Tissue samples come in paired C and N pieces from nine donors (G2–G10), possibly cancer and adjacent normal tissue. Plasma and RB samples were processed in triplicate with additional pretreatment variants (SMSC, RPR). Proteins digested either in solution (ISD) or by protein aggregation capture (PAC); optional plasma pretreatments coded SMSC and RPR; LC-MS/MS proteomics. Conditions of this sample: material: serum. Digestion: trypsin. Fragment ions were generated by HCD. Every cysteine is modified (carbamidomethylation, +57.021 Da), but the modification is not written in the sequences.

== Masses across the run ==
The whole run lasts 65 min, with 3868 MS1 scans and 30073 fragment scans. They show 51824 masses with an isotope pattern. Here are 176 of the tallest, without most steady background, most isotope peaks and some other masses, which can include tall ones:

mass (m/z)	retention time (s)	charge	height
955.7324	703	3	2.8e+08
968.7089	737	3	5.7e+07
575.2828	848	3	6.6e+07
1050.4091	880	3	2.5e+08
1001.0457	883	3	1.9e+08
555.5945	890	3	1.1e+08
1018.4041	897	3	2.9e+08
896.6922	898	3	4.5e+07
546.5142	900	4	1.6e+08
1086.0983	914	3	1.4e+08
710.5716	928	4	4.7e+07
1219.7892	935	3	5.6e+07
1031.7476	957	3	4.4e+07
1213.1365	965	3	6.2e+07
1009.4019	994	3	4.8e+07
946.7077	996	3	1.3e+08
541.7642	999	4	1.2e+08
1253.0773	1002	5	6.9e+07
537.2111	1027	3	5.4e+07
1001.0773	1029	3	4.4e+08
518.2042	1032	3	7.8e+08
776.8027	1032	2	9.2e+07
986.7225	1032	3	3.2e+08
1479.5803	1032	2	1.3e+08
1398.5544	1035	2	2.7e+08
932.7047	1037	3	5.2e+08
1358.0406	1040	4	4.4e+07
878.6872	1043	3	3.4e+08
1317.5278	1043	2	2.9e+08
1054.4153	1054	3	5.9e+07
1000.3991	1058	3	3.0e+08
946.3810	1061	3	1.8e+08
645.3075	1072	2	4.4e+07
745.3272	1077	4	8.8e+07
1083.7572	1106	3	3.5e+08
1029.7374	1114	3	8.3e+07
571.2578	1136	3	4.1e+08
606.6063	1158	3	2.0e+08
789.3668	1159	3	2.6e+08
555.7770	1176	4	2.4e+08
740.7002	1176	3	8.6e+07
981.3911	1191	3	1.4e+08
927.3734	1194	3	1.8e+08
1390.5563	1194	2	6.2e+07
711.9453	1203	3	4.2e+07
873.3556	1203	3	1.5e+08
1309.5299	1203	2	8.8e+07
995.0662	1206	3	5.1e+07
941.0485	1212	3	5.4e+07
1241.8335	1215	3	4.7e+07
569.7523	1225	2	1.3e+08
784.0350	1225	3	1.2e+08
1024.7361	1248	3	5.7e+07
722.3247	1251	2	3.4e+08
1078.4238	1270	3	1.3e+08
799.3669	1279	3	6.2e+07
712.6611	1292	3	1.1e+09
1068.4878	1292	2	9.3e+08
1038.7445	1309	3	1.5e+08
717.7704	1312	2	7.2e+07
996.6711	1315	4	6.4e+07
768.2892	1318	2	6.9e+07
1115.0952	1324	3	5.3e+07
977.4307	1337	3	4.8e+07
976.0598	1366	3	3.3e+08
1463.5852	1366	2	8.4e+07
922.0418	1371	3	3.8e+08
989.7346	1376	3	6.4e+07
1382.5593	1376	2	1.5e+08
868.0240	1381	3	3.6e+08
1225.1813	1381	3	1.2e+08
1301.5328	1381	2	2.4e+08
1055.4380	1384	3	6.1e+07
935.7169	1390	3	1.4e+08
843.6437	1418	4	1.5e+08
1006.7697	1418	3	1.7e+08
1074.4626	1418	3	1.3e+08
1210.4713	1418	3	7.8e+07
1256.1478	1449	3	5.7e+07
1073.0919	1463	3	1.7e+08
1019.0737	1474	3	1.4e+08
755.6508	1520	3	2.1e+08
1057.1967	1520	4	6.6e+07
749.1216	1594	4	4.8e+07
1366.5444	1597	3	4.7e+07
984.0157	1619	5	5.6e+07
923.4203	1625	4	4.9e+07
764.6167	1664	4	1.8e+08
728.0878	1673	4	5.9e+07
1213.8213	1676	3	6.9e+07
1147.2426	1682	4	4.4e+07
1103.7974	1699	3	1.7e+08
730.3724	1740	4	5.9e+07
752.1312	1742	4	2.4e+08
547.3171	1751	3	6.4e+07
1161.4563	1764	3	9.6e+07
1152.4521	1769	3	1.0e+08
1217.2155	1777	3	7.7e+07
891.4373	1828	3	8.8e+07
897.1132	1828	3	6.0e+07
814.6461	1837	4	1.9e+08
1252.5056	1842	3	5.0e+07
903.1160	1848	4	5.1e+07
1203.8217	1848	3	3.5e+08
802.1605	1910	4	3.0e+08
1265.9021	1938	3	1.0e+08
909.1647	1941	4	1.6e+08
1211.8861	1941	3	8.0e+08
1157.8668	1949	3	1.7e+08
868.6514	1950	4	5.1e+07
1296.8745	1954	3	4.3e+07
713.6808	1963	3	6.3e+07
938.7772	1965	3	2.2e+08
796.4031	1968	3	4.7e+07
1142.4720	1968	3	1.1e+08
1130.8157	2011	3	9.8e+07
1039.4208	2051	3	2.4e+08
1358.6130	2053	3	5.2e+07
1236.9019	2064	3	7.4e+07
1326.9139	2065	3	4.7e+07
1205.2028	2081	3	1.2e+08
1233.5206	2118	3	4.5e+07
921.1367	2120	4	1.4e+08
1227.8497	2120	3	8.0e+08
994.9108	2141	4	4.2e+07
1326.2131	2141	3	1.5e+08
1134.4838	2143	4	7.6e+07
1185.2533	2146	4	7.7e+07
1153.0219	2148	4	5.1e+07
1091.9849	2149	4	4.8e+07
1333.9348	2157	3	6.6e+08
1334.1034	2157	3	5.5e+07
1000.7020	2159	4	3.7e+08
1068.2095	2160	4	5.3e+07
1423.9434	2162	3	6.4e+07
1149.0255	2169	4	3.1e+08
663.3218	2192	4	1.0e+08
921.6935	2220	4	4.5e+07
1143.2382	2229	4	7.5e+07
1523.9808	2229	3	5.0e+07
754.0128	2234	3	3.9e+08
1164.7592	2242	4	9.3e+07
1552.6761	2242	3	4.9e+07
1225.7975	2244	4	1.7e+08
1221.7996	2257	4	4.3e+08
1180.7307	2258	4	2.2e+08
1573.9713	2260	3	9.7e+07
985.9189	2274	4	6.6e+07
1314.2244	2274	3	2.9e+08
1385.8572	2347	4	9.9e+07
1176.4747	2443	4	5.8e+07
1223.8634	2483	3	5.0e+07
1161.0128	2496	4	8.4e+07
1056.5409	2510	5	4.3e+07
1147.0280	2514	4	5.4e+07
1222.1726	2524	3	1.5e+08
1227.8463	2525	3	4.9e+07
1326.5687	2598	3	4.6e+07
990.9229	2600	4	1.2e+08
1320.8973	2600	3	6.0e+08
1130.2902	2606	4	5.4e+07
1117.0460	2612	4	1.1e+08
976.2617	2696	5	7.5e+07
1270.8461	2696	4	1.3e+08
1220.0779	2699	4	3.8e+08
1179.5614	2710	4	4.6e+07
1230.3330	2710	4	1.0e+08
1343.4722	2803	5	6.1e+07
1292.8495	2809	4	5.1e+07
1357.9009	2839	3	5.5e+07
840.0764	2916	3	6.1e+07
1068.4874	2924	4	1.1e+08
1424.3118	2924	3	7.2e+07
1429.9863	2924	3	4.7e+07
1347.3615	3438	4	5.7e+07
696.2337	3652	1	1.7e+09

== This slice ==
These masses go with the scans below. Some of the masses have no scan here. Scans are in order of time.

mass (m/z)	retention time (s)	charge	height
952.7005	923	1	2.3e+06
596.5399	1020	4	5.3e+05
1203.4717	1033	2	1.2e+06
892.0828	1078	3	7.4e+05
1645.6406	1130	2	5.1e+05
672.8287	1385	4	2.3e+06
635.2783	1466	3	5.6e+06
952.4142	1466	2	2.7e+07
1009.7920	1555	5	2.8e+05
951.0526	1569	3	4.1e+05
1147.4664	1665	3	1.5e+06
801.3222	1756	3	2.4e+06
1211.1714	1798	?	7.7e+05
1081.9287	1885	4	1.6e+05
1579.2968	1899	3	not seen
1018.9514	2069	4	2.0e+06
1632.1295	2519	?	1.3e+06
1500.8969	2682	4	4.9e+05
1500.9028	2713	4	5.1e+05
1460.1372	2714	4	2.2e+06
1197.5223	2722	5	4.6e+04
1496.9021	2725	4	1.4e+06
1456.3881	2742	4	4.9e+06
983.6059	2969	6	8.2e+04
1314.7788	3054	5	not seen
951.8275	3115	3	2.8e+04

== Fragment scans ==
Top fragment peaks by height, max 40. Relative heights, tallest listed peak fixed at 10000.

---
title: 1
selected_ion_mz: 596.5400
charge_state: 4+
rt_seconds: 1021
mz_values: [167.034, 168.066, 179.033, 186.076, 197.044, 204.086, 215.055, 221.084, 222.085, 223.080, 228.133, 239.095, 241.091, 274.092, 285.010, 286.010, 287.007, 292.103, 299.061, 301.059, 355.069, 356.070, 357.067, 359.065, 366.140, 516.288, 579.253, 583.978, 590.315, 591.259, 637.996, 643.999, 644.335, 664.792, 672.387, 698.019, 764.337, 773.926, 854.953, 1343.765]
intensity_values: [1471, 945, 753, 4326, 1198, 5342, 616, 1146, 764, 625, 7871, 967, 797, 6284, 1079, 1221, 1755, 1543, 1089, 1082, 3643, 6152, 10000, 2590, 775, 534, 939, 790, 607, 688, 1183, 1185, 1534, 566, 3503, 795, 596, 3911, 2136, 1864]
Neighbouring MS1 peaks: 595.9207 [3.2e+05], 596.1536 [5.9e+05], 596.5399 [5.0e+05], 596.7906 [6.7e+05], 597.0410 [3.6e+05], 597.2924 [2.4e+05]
Top candidate: unknown

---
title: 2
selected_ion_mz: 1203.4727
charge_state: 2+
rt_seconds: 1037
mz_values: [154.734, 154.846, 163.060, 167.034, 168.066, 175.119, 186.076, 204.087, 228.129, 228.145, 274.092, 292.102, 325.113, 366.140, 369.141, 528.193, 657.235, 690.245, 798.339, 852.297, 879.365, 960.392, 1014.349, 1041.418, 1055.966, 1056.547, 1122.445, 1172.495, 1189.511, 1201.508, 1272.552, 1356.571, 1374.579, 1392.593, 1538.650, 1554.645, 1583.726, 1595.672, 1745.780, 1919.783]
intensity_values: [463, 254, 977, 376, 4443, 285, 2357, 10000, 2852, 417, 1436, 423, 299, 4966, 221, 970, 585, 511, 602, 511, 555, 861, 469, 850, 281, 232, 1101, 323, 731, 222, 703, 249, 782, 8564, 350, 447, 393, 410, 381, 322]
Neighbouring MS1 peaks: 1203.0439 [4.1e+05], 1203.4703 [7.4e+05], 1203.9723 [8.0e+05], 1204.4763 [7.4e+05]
Top candidate: no confident match

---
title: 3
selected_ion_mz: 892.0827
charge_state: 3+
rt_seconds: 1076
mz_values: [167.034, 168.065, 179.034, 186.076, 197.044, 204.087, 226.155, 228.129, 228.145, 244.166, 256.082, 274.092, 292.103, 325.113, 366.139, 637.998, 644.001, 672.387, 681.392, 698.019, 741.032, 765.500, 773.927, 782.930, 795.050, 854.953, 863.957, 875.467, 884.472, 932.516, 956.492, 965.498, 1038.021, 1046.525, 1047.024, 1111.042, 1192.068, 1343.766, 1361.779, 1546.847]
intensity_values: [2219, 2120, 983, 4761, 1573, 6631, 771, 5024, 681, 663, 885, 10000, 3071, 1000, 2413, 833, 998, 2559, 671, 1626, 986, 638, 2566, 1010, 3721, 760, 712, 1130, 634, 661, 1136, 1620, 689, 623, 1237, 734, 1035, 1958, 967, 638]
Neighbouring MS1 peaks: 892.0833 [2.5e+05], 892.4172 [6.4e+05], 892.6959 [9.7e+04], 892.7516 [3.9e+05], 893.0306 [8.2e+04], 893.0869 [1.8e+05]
Top candidate: unidentified

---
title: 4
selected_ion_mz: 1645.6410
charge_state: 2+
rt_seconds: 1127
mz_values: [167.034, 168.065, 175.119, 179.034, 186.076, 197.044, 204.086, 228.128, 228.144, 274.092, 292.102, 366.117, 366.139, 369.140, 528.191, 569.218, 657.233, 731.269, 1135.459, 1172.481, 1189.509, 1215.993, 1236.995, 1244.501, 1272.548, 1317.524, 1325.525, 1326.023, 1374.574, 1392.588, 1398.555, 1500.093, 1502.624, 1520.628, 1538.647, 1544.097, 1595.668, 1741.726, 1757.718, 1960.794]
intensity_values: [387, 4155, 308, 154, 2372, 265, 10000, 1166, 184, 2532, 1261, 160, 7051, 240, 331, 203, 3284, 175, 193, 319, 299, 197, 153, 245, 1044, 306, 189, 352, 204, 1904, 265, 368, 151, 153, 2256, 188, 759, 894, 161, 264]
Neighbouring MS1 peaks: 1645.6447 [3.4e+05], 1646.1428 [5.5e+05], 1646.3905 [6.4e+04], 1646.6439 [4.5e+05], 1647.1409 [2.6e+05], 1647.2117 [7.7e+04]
Top candidate: unassigned

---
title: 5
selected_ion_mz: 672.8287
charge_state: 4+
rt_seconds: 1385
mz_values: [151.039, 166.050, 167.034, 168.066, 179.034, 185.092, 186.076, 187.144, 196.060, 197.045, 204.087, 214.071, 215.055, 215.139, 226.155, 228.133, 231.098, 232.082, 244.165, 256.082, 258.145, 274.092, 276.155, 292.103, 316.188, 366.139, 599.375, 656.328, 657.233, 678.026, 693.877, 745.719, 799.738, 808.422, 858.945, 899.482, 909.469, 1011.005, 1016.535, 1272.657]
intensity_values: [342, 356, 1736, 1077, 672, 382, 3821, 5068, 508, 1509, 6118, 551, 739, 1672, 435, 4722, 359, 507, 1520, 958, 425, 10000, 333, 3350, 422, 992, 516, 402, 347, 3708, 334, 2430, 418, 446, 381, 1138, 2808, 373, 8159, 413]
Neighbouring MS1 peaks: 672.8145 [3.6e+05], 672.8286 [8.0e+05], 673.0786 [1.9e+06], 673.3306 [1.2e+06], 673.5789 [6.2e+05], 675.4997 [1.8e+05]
Top candidate: unassigned

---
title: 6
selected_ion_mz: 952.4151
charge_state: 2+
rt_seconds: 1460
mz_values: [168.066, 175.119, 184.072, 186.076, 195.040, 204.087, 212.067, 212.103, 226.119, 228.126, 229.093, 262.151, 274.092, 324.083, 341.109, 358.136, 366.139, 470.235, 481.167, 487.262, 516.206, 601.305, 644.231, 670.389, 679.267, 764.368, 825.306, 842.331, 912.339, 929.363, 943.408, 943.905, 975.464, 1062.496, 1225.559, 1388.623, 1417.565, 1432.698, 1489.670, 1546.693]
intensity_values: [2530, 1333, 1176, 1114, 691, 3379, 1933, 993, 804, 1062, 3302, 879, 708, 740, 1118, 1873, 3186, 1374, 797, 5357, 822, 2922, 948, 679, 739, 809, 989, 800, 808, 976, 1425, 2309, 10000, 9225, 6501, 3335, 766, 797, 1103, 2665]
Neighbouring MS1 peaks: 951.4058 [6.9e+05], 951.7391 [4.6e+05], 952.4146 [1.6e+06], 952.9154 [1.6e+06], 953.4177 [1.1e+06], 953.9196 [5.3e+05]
Top candidate: NNEGTYYSPNYNPQSR, probability 99%
Labelled peaks: 175.119 y(1), 212.067 b(2)-17, 212.103 internal PN, 226.119 internal PQ, 229.093 b(2), 262.151 y(2), 341.109 b(3)-17, 358.136 b(3), 470.235 y(4)-17, 487.262 y(4), 516.206 b(5), 601.305 y(5), 679.267 b(6), 764.368 y(6), 825.306 b(7)-17, 842.331 b(7), 912.339 b(8)-17, 929.363 b(8), 943.408 precursor-18(2+), 943.905 precursor-17(2+), 975.464 y(8), 1062.496 y(9), 1225.559 y(10), 1388.623 y(11), 1417.565 b(12), 1489.670 y(12), 1546.693 y(13)

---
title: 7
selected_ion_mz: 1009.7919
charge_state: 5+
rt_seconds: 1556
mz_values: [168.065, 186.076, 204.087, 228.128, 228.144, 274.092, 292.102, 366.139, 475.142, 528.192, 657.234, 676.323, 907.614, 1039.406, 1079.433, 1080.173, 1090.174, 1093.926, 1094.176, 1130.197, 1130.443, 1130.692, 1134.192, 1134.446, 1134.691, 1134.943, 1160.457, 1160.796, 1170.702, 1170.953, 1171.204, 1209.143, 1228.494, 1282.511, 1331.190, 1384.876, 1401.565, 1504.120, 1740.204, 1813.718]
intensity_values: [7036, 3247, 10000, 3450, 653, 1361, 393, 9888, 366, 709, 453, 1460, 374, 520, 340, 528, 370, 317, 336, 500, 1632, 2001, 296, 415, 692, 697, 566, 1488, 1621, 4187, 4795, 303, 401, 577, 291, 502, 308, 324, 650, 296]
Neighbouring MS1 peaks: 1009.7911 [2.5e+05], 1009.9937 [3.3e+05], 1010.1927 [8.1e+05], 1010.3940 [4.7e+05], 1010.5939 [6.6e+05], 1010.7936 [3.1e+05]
Top candidate: no peptide assigned

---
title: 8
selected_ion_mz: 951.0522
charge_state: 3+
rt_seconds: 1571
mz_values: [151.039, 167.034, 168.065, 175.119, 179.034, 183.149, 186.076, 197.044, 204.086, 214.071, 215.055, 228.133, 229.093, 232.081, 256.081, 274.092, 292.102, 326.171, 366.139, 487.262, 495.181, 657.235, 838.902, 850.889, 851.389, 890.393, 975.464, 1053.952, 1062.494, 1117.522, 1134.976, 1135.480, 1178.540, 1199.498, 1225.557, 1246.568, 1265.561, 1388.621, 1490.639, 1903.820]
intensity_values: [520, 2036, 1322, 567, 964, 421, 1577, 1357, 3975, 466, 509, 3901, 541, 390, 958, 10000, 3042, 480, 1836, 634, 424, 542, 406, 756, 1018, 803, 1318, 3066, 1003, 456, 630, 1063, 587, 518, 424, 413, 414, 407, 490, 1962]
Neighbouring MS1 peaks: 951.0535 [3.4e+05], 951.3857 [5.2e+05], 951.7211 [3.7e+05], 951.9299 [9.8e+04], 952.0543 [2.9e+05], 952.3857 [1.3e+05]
Top candidate: NNEGTYYSPNYNPQSR and O-linked sugar of composition HexNAc1Hex1NeuAc2 (+947.323 Da), position not fixed by the fragments, probability 90%
Labelled peaks: 168.065 oxonium HexNAc-2H2O, 175.119 y(1), 186.076 oxonium HexNAc-H2O, 204.086 oxonium HexNAc, 229.093 b(2), 274.092 oxonium NeuAc-H2O, 292.102 oxonium NeuAc, 366.139 oxonium HexHexNAc, 487.262 y(4), 657.235 oxonium HexHexNAcNeuAc, 975.464 y(8), 1053.952 Y1(2+), 1062.494 y(9), 1225.557 y(10), 1388.621 y(11), 1903.820 Y0

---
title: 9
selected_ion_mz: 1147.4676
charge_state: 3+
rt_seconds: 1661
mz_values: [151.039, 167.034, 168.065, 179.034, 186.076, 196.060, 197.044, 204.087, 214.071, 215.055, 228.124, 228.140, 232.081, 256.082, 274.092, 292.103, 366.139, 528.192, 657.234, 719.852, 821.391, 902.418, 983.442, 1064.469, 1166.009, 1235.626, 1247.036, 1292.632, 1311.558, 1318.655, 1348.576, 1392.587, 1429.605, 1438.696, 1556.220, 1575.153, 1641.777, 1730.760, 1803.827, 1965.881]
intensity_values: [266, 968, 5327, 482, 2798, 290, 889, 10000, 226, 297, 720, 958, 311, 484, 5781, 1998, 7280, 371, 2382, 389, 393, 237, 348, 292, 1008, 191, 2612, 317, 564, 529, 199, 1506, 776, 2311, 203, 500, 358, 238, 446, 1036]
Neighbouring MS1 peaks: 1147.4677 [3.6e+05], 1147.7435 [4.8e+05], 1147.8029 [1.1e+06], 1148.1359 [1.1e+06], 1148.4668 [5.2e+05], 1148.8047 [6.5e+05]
Top candidate: not identified

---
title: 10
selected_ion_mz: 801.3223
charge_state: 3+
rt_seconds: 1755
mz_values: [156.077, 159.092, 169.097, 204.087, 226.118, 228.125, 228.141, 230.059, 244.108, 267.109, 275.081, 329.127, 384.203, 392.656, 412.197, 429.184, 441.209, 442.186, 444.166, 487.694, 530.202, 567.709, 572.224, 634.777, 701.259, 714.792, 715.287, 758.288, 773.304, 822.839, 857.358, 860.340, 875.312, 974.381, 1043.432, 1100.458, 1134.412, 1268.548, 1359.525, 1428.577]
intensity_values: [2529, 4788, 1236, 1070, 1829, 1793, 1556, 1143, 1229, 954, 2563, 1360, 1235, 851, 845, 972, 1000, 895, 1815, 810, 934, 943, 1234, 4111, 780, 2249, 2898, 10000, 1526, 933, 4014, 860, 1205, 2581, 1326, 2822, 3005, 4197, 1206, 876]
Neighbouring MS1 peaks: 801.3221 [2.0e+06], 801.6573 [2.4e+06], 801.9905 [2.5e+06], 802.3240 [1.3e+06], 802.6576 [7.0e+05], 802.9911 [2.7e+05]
Top candidate: CNPGTGQCVCPAGWVGEQCQH, probability 99%
Labelled peaks: 156.077 y(1), 159.092 imm W, 169.097 internal PA, 226.118 internal PAG, 244.108 internal GW, 267.109 y(2)-17, 275.081 b(2), 329.127 internal CPA, 412.197 internal PAGW, 429.184 y(7)(2+), 441.209 internal PGTGQ, 444.166 y(3), 530.202 b(5), 572.224 y(4), 634.777 y(11)(2+), 714.792 y(12)(2+), 715.287 b(7), 758.288 y(6), 857.358 y(7), 875.312 b(8), 974.381 b(9), 1043.432 y(8), 1100.458 y(9), 1134.412 b(10), 1268.548 y(11), 1359.525 b(13), 1428.577 y(12)

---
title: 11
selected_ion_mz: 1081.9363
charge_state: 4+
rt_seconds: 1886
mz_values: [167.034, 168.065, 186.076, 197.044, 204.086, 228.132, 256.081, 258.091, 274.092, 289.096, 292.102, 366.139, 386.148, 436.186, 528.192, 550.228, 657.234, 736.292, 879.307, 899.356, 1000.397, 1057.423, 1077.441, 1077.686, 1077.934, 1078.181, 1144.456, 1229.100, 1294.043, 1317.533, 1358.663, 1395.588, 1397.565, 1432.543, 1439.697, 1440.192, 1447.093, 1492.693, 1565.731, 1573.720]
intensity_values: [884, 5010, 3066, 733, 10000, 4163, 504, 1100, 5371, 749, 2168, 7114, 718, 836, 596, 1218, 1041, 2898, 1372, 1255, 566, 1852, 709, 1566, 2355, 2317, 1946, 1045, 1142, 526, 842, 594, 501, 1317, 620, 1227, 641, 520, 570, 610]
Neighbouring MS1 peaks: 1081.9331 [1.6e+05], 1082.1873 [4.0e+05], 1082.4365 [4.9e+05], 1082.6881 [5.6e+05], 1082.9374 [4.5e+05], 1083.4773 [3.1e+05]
Top candidate: FDPCQCAPCPNN[Deamidated]GRPTLSGTECLCVCQSGTYGENCEK, probability 70% or FDPCQCAPCPN[Deamidated]NGRPTLSGTECLCVCQSGTYGENCEK, probability 15%
Labelled peaks, assuming the first: 386.148 internal PCQ, 436.186 y(3), 550.228 y(4), 736.292 y(6), 879.307 b(7), 899.356 y(7), 1000.397 y(8), 1057.423 y(9), 1077.441 precursor-18(4+), 1077.686 precursor-17(4+), 1077.934 precursor-17(4+) iso1, 1078.181 precursor-17(4+) iso2, 1144.456 y(10), 1317.533 b(23)(2+), 1397.565 b(24)(2+), 1432.543 y(12), 1447.093 b(25)(2+)

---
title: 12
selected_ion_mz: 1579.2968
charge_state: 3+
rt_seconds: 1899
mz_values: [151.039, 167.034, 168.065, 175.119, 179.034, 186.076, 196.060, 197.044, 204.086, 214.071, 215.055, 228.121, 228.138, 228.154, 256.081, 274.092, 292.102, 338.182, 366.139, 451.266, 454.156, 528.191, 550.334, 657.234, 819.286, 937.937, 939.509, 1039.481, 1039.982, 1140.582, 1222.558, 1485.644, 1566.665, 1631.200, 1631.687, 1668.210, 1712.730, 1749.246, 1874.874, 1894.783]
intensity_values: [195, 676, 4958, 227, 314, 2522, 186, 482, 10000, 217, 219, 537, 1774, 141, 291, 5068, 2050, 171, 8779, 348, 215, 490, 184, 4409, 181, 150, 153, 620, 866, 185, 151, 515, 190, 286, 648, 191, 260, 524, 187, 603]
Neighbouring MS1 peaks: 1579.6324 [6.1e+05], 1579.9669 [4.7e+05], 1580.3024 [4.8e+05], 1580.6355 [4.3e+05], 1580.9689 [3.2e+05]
Top candidate: YNSQN[Glycan:HexNAc5Hex6NeuAc3]QSNNQFVLYR, probability 90%
Labelled peaks: 168.065 oxonium HexNAc-2H2O, 175.119 y(1), 186.076 oxonium HexNAc-H2O, 204.086 oxonium HexNAc, 274.092 oxonium NeuAc-H2O, 292.102 oxonium NeuAc, 338.182 y(2), 366.139 oxonium HexHexNAc, 451.266 y(3), 528.191 oxonium Hex2HexNAc, 550.334 y(4), 657.234 oxonium HexHexNAcNeuAc, 937.937 Y0(2+), 939.509 y(7), 1039.481 Y1(2+), 1039.982 Y1(2+) iso1, 1140.582 y(9), 1874.874 Y0

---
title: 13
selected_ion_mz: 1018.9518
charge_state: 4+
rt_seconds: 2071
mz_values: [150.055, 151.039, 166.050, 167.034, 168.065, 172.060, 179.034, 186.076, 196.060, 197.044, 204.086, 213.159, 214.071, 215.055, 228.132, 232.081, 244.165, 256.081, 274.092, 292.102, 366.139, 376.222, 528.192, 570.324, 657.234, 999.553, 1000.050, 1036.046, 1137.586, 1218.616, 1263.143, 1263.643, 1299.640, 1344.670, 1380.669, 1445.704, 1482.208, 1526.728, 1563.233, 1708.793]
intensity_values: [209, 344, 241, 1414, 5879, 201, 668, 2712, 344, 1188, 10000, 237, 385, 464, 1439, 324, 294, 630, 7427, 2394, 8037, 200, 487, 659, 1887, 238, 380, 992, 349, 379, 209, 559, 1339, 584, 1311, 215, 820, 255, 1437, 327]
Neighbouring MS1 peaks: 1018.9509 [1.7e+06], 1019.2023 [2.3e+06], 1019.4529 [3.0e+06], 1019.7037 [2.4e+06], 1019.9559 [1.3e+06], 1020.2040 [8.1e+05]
Top candidate: no reliable match

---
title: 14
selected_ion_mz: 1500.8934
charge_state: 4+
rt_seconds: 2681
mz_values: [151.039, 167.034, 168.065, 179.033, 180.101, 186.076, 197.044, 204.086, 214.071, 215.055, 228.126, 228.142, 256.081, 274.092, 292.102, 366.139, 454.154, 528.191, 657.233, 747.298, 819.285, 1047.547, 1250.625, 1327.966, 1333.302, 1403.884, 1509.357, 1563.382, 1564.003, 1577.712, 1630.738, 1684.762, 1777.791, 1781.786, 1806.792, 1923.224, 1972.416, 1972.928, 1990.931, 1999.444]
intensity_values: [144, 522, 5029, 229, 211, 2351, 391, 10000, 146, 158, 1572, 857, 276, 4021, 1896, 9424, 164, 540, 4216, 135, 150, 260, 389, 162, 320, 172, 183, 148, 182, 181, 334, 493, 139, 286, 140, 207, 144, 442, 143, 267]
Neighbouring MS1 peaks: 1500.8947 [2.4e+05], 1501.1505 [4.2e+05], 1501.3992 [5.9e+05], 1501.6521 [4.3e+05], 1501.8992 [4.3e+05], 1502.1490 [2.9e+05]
Top candidate: unassigned

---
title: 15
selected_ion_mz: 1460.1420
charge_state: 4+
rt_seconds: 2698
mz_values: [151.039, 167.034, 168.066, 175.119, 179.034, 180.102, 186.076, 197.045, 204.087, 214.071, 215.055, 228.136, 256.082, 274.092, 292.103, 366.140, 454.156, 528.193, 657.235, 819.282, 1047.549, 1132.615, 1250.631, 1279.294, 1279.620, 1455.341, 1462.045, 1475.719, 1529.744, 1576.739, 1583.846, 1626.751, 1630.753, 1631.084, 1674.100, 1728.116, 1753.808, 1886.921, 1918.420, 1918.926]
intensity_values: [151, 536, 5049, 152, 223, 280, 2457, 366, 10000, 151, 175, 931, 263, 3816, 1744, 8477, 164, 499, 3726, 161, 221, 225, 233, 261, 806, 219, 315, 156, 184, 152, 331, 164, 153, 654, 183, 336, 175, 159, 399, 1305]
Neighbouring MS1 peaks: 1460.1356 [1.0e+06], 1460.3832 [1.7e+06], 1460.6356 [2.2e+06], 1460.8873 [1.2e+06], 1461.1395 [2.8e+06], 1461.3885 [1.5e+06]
Top candidate: no reliable match

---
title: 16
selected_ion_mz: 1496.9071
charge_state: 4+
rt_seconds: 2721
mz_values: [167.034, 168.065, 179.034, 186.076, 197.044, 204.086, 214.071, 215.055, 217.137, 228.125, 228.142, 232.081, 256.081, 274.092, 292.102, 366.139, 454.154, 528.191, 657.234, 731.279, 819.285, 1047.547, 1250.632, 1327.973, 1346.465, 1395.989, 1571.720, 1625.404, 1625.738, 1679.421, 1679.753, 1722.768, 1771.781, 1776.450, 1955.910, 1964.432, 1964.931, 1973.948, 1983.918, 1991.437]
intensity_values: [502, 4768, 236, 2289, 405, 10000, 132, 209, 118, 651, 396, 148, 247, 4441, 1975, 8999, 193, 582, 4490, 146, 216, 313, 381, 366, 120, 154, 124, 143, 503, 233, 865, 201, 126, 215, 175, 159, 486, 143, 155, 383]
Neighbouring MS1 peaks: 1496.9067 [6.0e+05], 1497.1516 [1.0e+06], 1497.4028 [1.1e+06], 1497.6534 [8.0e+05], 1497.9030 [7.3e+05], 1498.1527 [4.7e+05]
Top candidate: no peptide assigned

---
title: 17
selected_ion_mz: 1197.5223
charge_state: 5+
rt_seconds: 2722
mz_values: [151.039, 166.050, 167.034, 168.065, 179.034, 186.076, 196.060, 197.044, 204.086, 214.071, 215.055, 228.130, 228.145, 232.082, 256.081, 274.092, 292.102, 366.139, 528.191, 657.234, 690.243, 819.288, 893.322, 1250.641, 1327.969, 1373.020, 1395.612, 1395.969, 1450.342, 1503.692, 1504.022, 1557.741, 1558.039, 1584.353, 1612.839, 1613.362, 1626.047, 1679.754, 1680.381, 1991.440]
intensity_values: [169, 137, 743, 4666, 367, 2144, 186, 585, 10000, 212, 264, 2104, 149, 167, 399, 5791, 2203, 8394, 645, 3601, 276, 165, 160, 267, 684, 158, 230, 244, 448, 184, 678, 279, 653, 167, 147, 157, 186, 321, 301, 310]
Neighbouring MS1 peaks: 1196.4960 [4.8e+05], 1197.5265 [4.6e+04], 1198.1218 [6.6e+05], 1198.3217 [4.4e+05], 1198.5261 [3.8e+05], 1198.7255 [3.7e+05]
Top candidate: no peptide assigned

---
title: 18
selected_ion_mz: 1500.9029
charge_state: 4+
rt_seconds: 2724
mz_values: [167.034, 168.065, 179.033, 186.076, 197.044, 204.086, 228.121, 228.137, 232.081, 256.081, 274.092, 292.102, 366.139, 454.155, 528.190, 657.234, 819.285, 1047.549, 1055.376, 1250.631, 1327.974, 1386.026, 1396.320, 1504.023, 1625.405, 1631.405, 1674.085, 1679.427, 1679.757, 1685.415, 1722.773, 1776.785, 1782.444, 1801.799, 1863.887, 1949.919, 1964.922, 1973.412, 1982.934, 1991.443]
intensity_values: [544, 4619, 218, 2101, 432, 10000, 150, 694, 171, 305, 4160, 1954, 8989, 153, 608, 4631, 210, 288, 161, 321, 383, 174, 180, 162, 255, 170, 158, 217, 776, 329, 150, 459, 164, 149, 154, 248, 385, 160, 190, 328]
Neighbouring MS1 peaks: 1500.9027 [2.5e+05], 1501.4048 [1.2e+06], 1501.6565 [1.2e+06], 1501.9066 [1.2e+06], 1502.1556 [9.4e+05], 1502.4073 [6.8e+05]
Top candidate: no peptide assigned

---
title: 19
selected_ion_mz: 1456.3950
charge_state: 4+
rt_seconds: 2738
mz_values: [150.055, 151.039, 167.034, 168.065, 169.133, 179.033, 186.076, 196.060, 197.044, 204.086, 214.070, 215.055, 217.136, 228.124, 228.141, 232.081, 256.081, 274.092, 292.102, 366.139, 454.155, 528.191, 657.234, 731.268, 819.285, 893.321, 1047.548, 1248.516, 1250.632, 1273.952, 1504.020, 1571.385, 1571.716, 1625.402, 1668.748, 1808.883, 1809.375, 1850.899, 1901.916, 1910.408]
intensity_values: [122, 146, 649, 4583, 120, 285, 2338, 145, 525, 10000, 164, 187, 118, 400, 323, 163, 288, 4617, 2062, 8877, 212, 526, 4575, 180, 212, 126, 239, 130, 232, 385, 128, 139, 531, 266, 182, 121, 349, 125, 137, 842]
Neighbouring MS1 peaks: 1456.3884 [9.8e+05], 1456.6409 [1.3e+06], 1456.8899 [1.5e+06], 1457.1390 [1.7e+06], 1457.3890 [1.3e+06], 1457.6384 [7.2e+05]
Top candidate: unidentified

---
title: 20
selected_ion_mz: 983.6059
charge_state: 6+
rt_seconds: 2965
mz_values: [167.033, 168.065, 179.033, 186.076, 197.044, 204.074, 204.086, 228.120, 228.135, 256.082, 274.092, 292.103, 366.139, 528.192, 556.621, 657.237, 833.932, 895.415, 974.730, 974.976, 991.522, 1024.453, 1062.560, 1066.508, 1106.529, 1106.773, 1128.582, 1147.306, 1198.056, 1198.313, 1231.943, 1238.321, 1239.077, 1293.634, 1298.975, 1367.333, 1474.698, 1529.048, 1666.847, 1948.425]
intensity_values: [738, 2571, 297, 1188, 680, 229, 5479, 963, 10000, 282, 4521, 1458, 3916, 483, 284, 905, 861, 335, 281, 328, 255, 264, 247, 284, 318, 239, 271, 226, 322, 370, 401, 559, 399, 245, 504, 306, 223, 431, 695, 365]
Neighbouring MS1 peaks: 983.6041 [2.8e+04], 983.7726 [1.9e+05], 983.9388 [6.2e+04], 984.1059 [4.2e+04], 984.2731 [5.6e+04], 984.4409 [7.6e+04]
Top candidate: none found

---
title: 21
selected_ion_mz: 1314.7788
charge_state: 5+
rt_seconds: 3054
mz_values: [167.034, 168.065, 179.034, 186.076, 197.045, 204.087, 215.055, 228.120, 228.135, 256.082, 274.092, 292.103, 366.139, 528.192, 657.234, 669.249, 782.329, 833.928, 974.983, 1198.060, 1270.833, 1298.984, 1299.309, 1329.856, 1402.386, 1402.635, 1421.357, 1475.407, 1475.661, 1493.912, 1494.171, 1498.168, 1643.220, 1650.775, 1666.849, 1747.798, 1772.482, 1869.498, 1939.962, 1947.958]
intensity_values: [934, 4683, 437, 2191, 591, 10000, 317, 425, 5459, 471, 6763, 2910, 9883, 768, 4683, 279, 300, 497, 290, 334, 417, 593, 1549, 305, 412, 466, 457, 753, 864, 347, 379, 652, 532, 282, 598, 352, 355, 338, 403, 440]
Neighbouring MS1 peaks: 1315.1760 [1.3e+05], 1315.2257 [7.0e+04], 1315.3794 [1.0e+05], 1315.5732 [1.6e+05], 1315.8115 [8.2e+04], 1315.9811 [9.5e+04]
Top candidate: not identified

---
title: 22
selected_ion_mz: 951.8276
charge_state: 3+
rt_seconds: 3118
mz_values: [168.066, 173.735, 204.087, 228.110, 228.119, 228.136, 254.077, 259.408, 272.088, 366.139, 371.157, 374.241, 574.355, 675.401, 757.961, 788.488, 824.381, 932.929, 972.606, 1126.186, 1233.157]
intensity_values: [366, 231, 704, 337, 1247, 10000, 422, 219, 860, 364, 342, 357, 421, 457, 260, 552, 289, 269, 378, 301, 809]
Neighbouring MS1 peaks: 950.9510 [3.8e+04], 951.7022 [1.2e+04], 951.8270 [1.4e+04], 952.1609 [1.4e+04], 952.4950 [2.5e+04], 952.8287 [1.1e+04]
Top candidate: DSSVPNTGTARMVETTAYALLTSLNLK, probability 90%
Labelled peaks: 272.088 b(3)-18, 371.157 b(4)-18, 374.241 y(3), 574.355 y(5), 675.401 y(6), 788.488 y(7), 824.381 b(16)(2+), 932.929 b(18)-17(2+), 972.606 y(9), 1233.157 y(23)(2+)

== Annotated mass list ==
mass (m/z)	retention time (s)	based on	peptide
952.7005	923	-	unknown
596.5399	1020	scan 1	unknown
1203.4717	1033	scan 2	unknown
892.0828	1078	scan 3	unknown
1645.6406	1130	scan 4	unknown
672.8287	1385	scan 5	unknown
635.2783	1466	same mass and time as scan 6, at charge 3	NNEGTYYSPNYNPQSR
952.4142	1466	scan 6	NNEGTYYSPNYNPQSR
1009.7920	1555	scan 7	unknown
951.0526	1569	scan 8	NNEGTYYSPNYNPQSR with O-linked sugar of composition HexNAc1Hex1NeuAc2 (+947.323 Da) (unlocalised)
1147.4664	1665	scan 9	unknown
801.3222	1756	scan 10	CNPGTGQCVCPAGWVGEQCQH
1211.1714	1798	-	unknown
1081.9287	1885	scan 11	FDPCQCAPCPNN[Deamidated]GRPTLSGTECLCVCQSGTYGENCEK (site uncertain)
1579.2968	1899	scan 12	YNSQN[Glycan:HexNAc5Hex6NeuAc3]QSNNQFVLYR
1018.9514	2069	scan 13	unknown
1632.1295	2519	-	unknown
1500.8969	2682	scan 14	unknown
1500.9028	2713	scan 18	unknown
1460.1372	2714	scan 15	unknown
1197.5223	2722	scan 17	unknown
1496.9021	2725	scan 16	unknown
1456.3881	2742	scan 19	unknown
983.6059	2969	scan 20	unknown
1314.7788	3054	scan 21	unknown
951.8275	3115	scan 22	DSSVPNTGTARMVETTAYALLTSLNLK